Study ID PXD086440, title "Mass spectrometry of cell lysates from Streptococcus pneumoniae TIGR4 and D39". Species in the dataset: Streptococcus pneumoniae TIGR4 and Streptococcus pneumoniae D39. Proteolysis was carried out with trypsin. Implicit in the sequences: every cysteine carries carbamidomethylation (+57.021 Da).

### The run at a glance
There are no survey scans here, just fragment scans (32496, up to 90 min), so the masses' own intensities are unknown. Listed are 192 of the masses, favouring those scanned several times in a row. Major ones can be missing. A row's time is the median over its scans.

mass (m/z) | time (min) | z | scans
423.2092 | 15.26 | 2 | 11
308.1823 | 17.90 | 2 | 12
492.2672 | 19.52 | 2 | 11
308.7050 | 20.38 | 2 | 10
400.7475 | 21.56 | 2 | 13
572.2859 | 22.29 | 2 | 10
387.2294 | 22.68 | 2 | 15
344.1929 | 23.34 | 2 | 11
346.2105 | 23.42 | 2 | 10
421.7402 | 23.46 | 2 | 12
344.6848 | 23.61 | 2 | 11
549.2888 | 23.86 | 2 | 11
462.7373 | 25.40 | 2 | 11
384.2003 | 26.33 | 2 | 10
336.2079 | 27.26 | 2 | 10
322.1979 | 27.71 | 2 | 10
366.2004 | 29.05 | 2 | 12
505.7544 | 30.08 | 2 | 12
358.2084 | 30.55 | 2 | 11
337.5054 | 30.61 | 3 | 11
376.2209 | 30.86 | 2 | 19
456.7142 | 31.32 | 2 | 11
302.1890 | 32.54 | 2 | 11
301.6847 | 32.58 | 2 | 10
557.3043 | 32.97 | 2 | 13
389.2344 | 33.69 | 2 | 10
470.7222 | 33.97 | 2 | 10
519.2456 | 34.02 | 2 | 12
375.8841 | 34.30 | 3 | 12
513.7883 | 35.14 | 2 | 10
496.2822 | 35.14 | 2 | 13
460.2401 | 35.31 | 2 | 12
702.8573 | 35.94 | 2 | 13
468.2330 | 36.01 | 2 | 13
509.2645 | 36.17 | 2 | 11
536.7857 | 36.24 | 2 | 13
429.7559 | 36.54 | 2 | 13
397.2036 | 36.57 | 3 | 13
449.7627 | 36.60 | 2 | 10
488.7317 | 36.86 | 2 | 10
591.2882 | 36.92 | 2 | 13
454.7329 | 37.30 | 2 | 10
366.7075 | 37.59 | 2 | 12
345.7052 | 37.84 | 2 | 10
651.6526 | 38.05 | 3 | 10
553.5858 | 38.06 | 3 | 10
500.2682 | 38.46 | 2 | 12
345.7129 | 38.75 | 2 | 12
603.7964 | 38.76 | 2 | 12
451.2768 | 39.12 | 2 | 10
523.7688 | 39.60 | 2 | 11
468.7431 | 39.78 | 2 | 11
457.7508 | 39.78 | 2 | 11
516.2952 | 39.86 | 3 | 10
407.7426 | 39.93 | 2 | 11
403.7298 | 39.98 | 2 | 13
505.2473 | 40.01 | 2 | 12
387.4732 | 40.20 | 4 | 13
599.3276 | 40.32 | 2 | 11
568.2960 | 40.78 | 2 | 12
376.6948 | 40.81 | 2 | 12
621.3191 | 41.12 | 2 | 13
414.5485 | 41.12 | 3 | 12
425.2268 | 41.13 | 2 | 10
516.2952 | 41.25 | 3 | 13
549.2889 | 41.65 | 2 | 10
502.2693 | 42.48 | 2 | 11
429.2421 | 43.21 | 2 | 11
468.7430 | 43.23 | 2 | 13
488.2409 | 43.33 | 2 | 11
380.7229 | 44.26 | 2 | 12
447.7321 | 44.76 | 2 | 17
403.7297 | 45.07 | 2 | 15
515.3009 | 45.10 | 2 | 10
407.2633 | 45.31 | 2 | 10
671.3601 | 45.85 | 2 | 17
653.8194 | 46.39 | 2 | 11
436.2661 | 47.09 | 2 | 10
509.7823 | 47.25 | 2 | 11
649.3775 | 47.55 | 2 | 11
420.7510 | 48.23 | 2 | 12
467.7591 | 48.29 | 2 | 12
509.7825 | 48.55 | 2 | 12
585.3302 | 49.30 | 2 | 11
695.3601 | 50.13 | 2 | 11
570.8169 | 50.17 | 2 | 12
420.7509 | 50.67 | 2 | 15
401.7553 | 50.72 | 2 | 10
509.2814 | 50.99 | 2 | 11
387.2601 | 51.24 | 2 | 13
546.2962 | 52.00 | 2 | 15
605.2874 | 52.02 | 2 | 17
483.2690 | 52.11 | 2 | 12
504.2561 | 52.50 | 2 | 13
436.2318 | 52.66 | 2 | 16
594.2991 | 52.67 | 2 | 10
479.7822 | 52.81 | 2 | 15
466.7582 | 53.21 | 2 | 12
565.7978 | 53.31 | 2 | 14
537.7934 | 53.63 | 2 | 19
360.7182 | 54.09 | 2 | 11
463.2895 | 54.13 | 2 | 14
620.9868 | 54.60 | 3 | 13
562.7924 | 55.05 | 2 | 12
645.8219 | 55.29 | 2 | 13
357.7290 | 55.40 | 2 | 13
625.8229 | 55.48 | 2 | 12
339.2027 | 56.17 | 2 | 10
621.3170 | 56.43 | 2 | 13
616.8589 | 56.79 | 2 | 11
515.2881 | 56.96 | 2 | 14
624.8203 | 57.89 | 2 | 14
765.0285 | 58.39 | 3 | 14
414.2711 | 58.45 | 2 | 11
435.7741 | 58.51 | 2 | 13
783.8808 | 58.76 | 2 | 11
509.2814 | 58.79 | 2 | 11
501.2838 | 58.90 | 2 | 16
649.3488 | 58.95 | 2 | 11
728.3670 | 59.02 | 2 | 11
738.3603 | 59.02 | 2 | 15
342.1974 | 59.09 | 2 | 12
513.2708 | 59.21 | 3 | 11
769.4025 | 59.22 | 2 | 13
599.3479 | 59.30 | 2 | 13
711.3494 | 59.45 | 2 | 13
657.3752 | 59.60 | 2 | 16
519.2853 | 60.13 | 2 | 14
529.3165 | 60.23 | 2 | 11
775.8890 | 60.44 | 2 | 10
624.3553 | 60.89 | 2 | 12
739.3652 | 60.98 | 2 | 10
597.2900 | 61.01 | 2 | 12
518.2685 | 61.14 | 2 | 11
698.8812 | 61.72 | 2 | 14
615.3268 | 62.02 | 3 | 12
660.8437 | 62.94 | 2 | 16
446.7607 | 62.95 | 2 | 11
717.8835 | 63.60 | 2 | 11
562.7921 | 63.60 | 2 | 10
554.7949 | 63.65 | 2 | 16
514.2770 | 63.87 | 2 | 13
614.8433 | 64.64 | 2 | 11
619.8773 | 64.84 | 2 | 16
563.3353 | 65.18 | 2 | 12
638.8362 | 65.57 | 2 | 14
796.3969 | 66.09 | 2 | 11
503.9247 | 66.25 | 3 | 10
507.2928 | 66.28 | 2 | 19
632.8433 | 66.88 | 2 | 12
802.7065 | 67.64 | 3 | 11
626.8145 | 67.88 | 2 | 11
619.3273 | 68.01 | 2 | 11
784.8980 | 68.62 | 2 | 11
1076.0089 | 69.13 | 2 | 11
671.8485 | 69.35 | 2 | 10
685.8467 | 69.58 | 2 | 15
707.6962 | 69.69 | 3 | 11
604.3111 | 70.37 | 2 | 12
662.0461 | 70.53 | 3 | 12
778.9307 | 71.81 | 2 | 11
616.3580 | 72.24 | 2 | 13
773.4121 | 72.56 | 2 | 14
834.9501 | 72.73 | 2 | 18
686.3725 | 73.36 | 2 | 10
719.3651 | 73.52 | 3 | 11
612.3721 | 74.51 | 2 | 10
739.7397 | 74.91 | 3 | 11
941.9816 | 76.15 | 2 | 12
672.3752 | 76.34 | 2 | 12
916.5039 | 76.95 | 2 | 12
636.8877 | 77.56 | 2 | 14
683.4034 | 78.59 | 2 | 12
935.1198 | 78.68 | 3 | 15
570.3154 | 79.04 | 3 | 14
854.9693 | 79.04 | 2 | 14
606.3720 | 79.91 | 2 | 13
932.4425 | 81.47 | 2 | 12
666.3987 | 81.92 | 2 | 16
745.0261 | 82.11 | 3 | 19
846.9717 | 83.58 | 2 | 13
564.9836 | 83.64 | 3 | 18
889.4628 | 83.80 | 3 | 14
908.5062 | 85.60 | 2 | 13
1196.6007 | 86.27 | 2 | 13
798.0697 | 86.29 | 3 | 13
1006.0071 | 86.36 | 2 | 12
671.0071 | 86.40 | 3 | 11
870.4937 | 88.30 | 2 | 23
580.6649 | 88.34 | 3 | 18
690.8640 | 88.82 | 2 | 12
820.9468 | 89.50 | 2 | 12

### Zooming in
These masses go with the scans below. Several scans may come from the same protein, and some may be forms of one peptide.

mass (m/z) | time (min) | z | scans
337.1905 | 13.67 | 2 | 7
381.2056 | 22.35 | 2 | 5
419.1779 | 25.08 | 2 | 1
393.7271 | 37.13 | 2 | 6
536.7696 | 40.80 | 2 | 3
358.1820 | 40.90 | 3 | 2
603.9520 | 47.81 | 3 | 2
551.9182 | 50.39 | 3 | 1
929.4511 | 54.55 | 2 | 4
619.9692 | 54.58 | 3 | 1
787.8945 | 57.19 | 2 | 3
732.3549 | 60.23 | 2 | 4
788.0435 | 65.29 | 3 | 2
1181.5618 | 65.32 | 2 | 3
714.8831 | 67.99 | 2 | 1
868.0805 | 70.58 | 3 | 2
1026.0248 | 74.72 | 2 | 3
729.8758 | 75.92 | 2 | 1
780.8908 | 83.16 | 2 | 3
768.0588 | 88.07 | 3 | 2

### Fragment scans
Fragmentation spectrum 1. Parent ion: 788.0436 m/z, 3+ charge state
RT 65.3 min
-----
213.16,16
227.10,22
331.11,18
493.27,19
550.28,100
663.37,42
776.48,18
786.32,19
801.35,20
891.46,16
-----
Assignments:
- 213.16: b2
- 227.10: int. EP
- 493.27: y5
- 550.28: y6
- 663.37: y7
- 801.35: b7
Rank 1: VLSNEEEPELSDEDLIGSTSAK, possible, 60%
From: RNA polymerase sigma factor SigA (sigA, P0A4I9), if the peptide is right

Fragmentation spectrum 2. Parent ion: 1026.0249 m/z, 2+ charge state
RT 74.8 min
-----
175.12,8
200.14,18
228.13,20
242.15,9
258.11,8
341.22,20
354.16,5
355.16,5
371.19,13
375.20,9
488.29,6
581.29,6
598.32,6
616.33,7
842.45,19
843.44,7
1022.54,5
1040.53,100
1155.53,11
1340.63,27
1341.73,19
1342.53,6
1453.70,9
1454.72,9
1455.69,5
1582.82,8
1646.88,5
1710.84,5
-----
Assignments:
- 175.12: y1
- 200.14: a2
- 228.13: b2
- 242.15: int. LQ
- 258.11: int. QE
- 341.22: b3
- 371.19: int. LQE
- 375.20: y3
- 488.29: y4
- 581.29: b5-NH3
- 598.32: b5
- 616.33: y5
- 842.45: y7
- 1022.54: y9-H2O
- 1040.53: y9
- 1340.63: y12
- 1453.70: y13
- 1710.84: y15
Rank 1: NLLQELGQDPTPEQIAER, confident, 99%
From: RNA polymerase sigma factor SigA (sigA, P0A4I9)

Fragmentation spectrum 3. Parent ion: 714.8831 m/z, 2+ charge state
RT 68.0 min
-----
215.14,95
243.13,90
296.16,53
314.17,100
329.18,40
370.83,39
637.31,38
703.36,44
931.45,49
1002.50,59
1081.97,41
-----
Assignments:
- 215.14: a2
- 243.13: b2
- 296.16: b3-H2O
- 314.17: b3
- 329.18: y3-H2O
- 703.36: y7
- 1002.50: y10
Rank 1: ELALAVEAGDIEAK, probable, 90%
From: RNA polymerase sigma factor SigA (sigA, P0A4I9)

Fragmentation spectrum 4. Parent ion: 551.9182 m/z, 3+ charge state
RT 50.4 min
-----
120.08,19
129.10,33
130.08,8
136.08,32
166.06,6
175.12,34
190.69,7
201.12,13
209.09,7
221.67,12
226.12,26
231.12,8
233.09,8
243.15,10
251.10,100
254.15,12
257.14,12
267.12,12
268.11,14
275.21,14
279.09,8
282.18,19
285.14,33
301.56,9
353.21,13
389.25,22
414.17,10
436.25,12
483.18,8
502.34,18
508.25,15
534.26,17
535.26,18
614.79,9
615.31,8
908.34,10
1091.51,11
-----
Assignments:
- 120.08: F immonium
- 129.10: y1-H2O
- 130.08: y1-NH3
- 136.08: Y immonium
- 243.15: int. NK
- 251.10: a2
- 275.21: y2
- 279.09: b2
- 389.25: y3
- 483.18: int. HETD
- 502.34: y4
- 614.79: y10^2
- 908.34: b7
- 1091.51: y9
Rank 1: DYFHETDEDINKK, confident, 99%
From: Triosephosphate isomerase (tpiA, Q04JH4)

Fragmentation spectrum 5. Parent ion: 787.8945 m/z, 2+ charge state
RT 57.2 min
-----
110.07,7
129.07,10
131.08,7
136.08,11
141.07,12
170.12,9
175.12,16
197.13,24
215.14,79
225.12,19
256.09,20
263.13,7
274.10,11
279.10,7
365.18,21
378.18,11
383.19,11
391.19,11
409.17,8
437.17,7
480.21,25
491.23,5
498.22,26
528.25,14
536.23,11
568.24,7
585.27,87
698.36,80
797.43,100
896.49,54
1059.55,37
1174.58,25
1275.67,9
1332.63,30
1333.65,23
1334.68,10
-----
Assignments:
- 110.07: H immonium
- 136.08: Y immonium
- 175.12: y1
- 215.14: a2
- 225.12: b2-H2O
- 256.09: int. GTD-H2O
- 274.10: int. GTD
- 383.19: b4-H2O
- 391.19: y3
- 498.22: b5-H2O
- 528.25: y4
- 568.24: y5-NH3
- 585.27: y5
- 698.36: y6
- 797.43: y7
- 896.49: y8
- 1059.55: y9
- 1174.58: y10
Rank 1: EIGTDYVVIGHSER, confident, 99%
From: Triosephosphate isomerase (tpiA, Q04JH4)

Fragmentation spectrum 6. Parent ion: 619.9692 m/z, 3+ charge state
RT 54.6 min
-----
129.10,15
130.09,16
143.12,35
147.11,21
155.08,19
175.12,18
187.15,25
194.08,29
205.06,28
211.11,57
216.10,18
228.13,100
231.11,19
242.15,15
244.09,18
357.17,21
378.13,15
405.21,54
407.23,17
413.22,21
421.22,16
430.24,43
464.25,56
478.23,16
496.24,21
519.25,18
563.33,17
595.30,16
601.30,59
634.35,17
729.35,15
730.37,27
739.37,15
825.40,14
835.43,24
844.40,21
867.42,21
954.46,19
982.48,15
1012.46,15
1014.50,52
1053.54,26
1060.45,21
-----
Assignments:
- 175.12: y1
- 242.15: b2
- 244.09: int. DAG
- 357.17: b3
- 413.22: y4-NH3
- 430.24: y4
- 601.30: y6
- 844.40: y8
- 1014.50: b10
- 1060.45: y10
Rank 1: IQDAGISITDNEGNPSAR, probable, 90%
From: RNA polymerase sigma factor SigA (sigA, P0A4I9)

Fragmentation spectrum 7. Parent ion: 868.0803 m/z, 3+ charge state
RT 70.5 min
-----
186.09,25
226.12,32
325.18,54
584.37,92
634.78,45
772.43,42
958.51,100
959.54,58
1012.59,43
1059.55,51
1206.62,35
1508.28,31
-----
Assignments:
- 325.18: int. PQV
- 584.37: y5
- 958.51: y9
- 1059.55: y10
- 1206.62: y11
Rank 1: VAAQNCYFENAGAFTGETSPQVLK, possible, 60%
From: Triosephosphate isomerase (tpiA, Q04JH4), if the peptide is right

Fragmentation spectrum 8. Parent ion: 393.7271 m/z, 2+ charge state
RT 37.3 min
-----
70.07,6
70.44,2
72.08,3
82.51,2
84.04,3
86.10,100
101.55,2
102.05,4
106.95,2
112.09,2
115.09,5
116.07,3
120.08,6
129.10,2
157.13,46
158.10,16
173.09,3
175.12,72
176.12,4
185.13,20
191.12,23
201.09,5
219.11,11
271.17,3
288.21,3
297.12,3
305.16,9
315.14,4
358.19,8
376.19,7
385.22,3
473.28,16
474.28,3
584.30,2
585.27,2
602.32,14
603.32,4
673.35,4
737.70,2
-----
Assignments:
- 84.04: E-H2O immonium
- 86.10: L/I immonium
- 102.05: E immonium
- 112.09: R-NH3 immonium
- 157.13: a2
- 173.09: int. AE-CO
- 175.12: y1
- 176.12: y1 isotope
- 185.13: b2
- 201.09: int. AE
- 271.17: y2-NH3
- 288.21: y2
- 385.22: precursor-NH3^2
- 473.28: y4
- 584.30: y5-H2O
- 602.32: y5
- 673.35: y6
Rank 1: LAEANLR, confident, 98%
From: RNA polymerase sigma factor SigA (sigA, P0A4I9)

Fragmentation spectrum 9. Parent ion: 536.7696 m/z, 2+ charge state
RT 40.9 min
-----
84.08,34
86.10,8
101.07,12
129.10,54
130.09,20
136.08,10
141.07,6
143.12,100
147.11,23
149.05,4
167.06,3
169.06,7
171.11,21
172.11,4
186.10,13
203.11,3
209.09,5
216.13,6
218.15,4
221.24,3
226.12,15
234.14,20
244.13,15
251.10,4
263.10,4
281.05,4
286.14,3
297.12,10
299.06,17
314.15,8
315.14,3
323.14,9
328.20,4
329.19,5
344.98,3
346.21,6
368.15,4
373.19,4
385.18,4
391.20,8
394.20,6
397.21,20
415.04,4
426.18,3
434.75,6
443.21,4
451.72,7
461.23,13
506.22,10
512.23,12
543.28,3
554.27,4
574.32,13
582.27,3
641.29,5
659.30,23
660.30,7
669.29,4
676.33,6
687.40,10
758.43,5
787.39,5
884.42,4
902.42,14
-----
Assignments:
- 129.10: y1-H2O
- 136.08: Y immonium
- 143.12: a2
- 147.11: y1
- 171.11: b2
- 216.13: y2-H2O
- 234.14: y2
- 251.10: int. YS
- 263.10: int. FD
- 391.20: int. DKF
- 394.20: y6^2
- 397.21: y3
- 443.21: y7-NH3^2
- 451.72: y7^2
- 506.22: int. DKFD
- 512.23: y4
- 641.29: y5-H2O
- 659.30: y5
- 676.33: b6
- 884.42: y7-H2O
- 902.42: y7
Rank 1: AVDKFDYSK, confident, 99%
From: RNA polymerase sigma factor SigA (sigA, P0A4I9)

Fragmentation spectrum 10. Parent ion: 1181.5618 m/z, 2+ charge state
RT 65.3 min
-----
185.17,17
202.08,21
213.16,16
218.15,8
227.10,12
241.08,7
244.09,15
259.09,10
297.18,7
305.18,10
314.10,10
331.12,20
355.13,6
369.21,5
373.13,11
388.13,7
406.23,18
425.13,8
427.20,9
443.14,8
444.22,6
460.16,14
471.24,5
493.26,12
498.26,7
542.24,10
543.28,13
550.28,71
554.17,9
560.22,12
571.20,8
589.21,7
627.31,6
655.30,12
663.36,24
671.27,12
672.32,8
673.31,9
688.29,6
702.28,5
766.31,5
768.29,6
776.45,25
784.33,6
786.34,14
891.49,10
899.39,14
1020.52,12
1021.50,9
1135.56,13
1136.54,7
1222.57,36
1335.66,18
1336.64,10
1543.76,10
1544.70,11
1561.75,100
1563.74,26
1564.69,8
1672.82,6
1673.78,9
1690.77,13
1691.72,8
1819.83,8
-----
Assignments:
- 185.17: a2
- 202.08: int. SN
- 213.16: b2
- 218.15: y2
- 227.10: int. EP
- 241.08: int. EE-H2O
- 244.09: int. NE
- 259.09: int. EE
- 305.18: y3
- 331.12: int. SNE
- 355.13: int. NEE-H2O
- 373.13: int. NEE
- 388.13: int. EEE
- 406.23: y4
- 460.16: int. SNEE
- 471.24: int. EDLI
- 493.26: y5
- 542.24: int. PELSD
- 543.28: b5
- 550.28: y6
- 655.30: b6-NH3
- 663.36: y7
- 672.32: b6
- 776.45: y8
- 784.33: b7-NH3
- 891.49: y9
- 1020.52: y10
- 1135.56: y11
- 1222.57: y12
- 1335.66: y13
- 1543.76: y15-H2O
- 1544.70: y15-NH3
- 1561.75: y15
- 1672.82: y16-H2O
- 1673.78: y16-NH3
- 1690.77: y16
- 1819.83: y17
Rank 1: VLSNEEEPELSDEDLIGSTSAK, confident, 99%
From: RNA polymerase sigma factor SigA (sigA, P0A4I9)

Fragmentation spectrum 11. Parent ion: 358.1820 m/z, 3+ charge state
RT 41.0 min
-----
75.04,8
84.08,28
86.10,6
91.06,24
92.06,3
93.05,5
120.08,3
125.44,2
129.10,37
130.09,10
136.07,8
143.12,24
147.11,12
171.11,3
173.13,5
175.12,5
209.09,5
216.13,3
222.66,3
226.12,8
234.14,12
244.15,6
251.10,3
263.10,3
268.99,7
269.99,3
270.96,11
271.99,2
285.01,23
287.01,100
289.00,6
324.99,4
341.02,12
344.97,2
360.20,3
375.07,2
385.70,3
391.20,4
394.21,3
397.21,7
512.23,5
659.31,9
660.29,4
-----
Same neutral mass as scan 9, at another charge and at about the same time. Recurring here: that scan's b2, y1, y2, y3, y4, y5 and y6^2.
Assignments:
- 84.08: K-NH3 immonium
- 120.08: F immonium
- 129.10: y1-H2O
- 136.07: Y immonium
- 143.12: a2
- 147.11: y1
- 171.11: b2
- 216.13: y2-H2O
- 234.14: y2
- 385.70: y6-NH3^2
- 391.20: int. DKF
- 394.21: y6^2
- 397.21: y3
- 512.23: y4
- 659.31: y5
Rank 1: AVDKFDYSK, confident, 99%
From: RNA polymerase sigma factor SigA (sigA, P0A4I9)

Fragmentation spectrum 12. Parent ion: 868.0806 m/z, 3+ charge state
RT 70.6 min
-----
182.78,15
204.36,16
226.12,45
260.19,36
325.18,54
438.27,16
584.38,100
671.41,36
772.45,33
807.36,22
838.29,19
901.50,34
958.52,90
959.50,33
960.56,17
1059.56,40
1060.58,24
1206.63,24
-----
Assignments:
- 226.12: int. PQ
- 260.19: y2
- 325.18: int. PQV
- 438.27: int. PQVL
- 584.38: y5
- 671.41: y6
- 772.45: y7
- 901.50: y8
- 958.52: y9
- 1059.56: y10
- 1206.63: y11
Rank 1: VAAQNCYFENAGAFTGETSPQVLK, probable, 90%
From: Triosephosphate isomerase (tpiA, Q04JH4)

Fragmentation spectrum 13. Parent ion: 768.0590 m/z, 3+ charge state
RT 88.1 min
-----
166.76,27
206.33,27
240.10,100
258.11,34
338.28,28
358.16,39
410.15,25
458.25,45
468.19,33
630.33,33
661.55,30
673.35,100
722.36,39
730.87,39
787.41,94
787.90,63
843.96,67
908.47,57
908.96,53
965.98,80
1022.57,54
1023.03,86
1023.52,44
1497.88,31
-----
Assignments:
- 240.10: b2-H2O
- 258.11: b2
- 358.16: int. LDE
- 458.25: y7^2
- 673.35: y11^2
- 722.36: y12-NH3^2
- 730.87: y12^2
- 787.41: y13^2
- 843.96: y14^2
- 908.47: y15^2
- 965.98: y16^2
Rank 1: EQLDEILDTLTDREENVLR at M+1, probable, 90%
From: RNA polymerase sigma factor SigA (sigA, P0A4I9)

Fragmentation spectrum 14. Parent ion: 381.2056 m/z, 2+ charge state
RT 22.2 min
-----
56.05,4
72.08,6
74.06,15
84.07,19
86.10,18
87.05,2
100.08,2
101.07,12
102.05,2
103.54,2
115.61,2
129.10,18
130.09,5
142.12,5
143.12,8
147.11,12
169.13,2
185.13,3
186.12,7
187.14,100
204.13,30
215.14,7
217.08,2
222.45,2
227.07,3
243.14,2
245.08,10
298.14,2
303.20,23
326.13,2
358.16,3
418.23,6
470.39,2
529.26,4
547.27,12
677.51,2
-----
Assignments:
- 72.08: V immonium
- 74.06: a1
- 86.10: L/I immonium
- 102.05: E immonium
- 129.10: y1-H2O
- 130.09: y1-NH3
- 147.11: y1
- 186.12: y2-H2O
- 187.14: a2
- 204.13: y2
- 215.14: b2
- 227.07: int. ED-H2O
- 245.08: int. ED
- 303.20: y3
- 358.16: int. LED
- 418.23: y4
- 529.26: y5-H2O
- 547.27: y5
Rank 1: TLEDVGK, confident, 99%
From: RNA polymerase sigma factor SigA (sigA, P0A4I9)

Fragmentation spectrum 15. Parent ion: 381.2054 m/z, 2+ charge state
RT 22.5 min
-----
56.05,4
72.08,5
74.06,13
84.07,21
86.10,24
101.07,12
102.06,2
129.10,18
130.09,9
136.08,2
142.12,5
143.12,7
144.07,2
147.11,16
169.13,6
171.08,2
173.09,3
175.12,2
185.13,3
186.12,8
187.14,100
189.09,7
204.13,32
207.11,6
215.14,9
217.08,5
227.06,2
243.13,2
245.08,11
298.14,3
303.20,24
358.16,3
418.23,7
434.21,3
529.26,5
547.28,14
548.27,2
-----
The same precursor as scan 14 and at about the same time. Recurring here: that scan's b2, y1, y2, y3, y4 and y5.
Assignments:
- 72.08: V immonium
- 74.06: a1
- 86.10: L/I immonium
- 102.06: E immonium
- 129.10: y1-H2O
- 130.09: y1-NH3
- 147.11: y1
- 186.12: y2-H2O
- 187.14: a2
- 204.13: y2
- 215.14: b2
- 217.08: int. ED-CO
- 243.13: int. LE
- 245.08: int. ED
- 303.20: y3
- 358.16: int. LED
- 418.23: y4
- 529.26: y5-H2O
- 547.28: y5
Rank 1: TLEDVGK, confident, 99%
From: RNA polymerase sigma factor SigA (sigA, P0A4I9)

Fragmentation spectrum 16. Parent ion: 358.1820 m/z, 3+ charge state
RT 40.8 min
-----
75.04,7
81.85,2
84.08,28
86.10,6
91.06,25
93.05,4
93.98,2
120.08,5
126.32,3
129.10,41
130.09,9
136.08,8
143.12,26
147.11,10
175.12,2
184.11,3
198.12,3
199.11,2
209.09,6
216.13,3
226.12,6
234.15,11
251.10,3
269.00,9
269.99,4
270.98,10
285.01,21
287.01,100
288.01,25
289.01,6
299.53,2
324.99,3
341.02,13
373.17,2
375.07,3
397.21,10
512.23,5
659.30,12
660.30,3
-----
The same precursor as scan 11 and at about the same time. Recurring here: that scan's y1, y2, y3, y4 and y5.
Assignments:
- 84.08: K-NH3 immonium
- 120.08: F immonium
- 129.10: y1-H2O
- 130.09: y1-NH3
- 136.08: Y immonium
- 143.12: a2
- 147.11: y1
- 199.11: y3^2
- 216.13: y2-H2O
- 234.15: y2
- 397.21: y3
- 512.23: y4
- 659.30: y5
Rank 1: AVDKFDYSK, confident, 99%
From: RNA polymerase sigma factor SigA (sigA, P0A4I9)

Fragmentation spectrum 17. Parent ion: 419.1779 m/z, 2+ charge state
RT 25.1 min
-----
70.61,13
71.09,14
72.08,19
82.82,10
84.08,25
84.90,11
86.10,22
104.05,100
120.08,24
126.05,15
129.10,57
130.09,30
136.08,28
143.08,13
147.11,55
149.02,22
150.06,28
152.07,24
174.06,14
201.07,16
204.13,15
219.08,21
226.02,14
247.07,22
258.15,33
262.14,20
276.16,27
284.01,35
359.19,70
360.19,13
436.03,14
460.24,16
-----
Assignments:
- 84.08: K-NH3 immonium
- 104.05: M immonium
- 129.10: y1-H2O
- 130.09: y1-NH3
- 147.11: y1
- 219.08: a2
- 247.07: b2
- 262.14: y2
- 359.19: y3
- 460.24: y4
Rank 1: MDMTPDK, confident, 99%
From: RNA polymerase sigma factor SigA (sigA, P0A4I9)

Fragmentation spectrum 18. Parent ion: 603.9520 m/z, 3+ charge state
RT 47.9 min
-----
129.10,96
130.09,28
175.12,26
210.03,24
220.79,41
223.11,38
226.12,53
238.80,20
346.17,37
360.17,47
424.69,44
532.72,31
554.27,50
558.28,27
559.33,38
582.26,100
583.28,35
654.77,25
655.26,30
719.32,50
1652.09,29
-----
Assignments:
- 129.10: y1-H2O
- 130.09: y1-NH3
- 360.17: b5^2
- 424.69: b6^2
- 532.72: b8^2
- 554.27: a4
- 582.26: b4
- 654.77: b10^2
- 719.32: b5
Rank 1: RDYFHETDEDINKK, probable, 90%
From: Triosephosphate isomerase (tpiA, Q04JH4)

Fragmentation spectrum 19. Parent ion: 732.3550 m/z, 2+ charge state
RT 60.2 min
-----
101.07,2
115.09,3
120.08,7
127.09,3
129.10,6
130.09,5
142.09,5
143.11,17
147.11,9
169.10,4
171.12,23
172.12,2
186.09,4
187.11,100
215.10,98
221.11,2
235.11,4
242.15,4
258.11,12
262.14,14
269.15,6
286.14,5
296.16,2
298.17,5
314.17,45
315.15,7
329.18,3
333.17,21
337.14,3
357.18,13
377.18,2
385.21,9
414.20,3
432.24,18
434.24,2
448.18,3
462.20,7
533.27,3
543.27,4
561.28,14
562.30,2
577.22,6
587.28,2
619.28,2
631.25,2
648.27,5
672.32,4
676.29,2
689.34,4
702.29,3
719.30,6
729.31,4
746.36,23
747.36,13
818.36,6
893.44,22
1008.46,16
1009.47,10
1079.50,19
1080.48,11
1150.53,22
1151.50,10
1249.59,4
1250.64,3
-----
Assignments:
- 101.07: Q immonium
- 120.08: F immonium
- 129.10: y1-H2O
- 130.09: y1-NH3
- 147.11: y1
- 187.11: a2
- 215.10: b2
- 242.15: int. VAA
- 258.11: int. QE
- 262.14: y2
- 296.16: b3-H2O
- 314.17: b3
- 333.17: y3
- 357.18: int. QEV
- 385.21: b4
- 432.24: y4
- 448.18: int. DFGQ
- 462.20: int. FGQE
- 561.28: y5
- 672.32: y6-NH3
- 689.34: y6
- 746.36: y7
- 893.44: y8
- 1008.46: y9
- 1079.50: y10
- 1150.53: y11
- 1249.59: y12
Rank 1: DVVAADFGQEVADK, confident, 99%
From: Triosephosphate isomerase (tpiA, Q04JH4)

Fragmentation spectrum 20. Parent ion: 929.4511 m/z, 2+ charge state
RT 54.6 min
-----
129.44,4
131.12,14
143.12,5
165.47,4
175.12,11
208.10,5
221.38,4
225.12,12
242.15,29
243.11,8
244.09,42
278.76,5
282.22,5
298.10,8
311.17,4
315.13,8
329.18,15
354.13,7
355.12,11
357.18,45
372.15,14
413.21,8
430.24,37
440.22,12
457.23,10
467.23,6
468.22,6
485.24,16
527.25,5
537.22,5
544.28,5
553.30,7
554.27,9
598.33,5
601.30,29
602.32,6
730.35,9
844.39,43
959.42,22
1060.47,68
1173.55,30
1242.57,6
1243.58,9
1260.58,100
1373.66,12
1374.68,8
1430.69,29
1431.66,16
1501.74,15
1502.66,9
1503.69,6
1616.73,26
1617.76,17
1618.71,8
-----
Same neutral mass as scan 6, in a different charge state and at about the same time. Shared peaks include that scan's b2, b3, y1, y4, y6, y8 and y10.
Assignments:
- 175.12: y1
- 225.12: b2-NH3
- 242.15: b2
- 244.09: int. QD
- 315.13: int. QDA
- 329.18: a3
- 357.18: b3
- 372.15: int. QDAG
- 413.21: y4-NH3
- 430.24: y4
- 467.23: b5-H2O
- 485.24: b5
- 527.25: y5-NH3
- 544.28: y5
- 601.30: y6
- 730.35: y7
- 844.39: y8
- 959.42: y9
- 1060.47: y10
- 1173.55: y11
- 1242.57: y12-H2O
- 1243.58: y12-NH3
- 1260.58: y12
- 1373.66: y13
- 1430.69: y14
- 1501.74: y15
- 1616.73: y16
Rank 1: IQDAGISITDNEGNPSAR, confident, 99%
From: RNA polymerase sigma factor SigA (sigA, P0A4I9)

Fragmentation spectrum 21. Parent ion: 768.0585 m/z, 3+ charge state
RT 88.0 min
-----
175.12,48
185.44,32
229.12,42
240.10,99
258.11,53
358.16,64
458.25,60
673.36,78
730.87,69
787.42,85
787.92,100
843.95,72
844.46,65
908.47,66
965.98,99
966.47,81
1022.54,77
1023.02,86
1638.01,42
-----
Assignments:
- 175.12: y1
- 240.10: b2-H2O
- 258.11: b2
- 358.16: int. LDE
- 458.25: y7^2
- 673.36: y11^2
- 730.87: y12^2
- 787.42: y13^2
- 787.92: y13^2 isotope
- 843.95: y14^2
- 908.47: y15^2
- 965.98: y16^2
- 1022.54: y17^2
Rank 1: EQLDEILDTLTDREENVLR at M+1, confident, 99%
From: RNA polymerase sigma factor SigA (sigA, P0A4I9)

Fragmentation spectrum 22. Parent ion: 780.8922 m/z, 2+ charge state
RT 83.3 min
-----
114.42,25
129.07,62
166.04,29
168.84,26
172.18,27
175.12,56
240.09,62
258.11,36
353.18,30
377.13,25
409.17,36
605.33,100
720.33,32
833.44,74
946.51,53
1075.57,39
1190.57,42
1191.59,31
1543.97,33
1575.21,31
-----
Assignments:
- 175.12: y1
- 240.09: b2-H2O
- 258.11: b2
- 353.18: b3-H2O
- 605.33: y5
- 833.44: y7
- 946.51: y8
- 1075.57: y9
- 1190.57: y10
Rank 1: EQLDEILDTLTDR, confident, 99%
From: RNA polymerase sigma factor SigA (sigA, P0A4I9)

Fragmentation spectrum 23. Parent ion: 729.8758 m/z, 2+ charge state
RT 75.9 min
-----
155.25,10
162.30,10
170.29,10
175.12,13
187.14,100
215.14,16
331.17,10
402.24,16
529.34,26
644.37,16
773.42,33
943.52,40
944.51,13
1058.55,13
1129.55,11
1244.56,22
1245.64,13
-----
Assignments:
- 175.12: y1
- 187.14: a2
- 215.14: b2
- 529.34: y4
- 644.37: y5
- 773.42: y6
- 943.52: y8
- 1058.55: y9
Rank 1: TLDADGIEDLLQR, confident, 99%
From: RNA polymerase sigma factor SigA (sigA, P0A4I9)

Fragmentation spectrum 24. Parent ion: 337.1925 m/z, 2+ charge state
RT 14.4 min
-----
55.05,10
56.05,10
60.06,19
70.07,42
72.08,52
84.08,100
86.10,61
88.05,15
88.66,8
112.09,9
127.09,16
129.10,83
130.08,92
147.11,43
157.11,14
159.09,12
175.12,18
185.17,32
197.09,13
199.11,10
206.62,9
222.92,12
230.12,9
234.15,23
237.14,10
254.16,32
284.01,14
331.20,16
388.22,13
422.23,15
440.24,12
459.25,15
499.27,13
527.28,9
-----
Assignments: -
Rank 1: not identified

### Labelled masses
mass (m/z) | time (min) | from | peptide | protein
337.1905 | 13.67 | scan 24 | not assigned | -
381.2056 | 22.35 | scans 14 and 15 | TLEDVGK | sigA
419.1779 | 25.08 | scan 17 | MDMTPDK | sigA
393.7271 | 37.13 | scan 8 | LAEANLR | sigA
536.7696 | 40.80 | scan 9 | AVDKFDYSK | sigA
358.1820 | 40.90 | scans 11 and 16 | AVDKFDYSK | sigA
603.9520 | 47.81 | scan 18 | RDYFHETDEDINKK | tpiA
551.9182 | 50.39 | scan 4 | DYFHETDEDINKK | tpiA
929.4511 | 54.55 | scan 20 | IQDAGISITDNEGNPSAR | sigA
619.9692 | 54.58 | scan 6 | IQDAGISITDNEGNPSAR | sigA
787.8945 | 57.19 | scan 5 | EIGTDYVVIGHSER | tpiA
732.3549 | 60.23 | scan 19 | DVVAADFGQEVADK | tpiA
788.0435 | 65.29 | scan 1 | VLSNEEEPELSDEDLIGSTSAK (uncertain) | sigA, if the peptide is right
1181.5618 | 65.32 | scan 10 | VLSNEEEPELSDEDLIGSTSAK | sigA
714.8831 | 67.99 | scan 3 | ELALAVEAGDIEAK | sigA
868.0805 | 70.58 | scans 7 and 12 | VAAQNCYFENAGAFTGETSPQVLK | tpiA
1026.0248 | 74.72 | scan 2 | NLLQELGQDPTPEQIAER | sigA
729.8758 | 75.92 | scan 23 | TLDADGIEDLLQR | sigA
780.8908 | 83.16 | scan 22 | EQLDEILDTLTDR | sigA
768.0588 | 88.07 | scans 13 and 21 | EQLDEILDTLTDREENVLR at M+1 | sigA

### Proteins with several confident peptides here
- Scans 2, 3, 6, 8, 9, 10, 11, 13, 14, 15, 16, 17, 20, 21, 22 and 23: 11 peptides of RNA polymerase sigma factor SigA (sigA, P0A4I9). These scans cover residues 42-94, 119-132, 135-141, 171-179, 225-249, 298-316 and 328-334 of its 369 residues. Scan 1 may belong here too.
- Scans 4, 5, 12, 18 and 19: 5 peptides of Triosephosphate isomerase (tpiA, Q04JH4). These scans cover residues 62-113 and 193-206 of its 252 residues. Scan 7 may belong here too.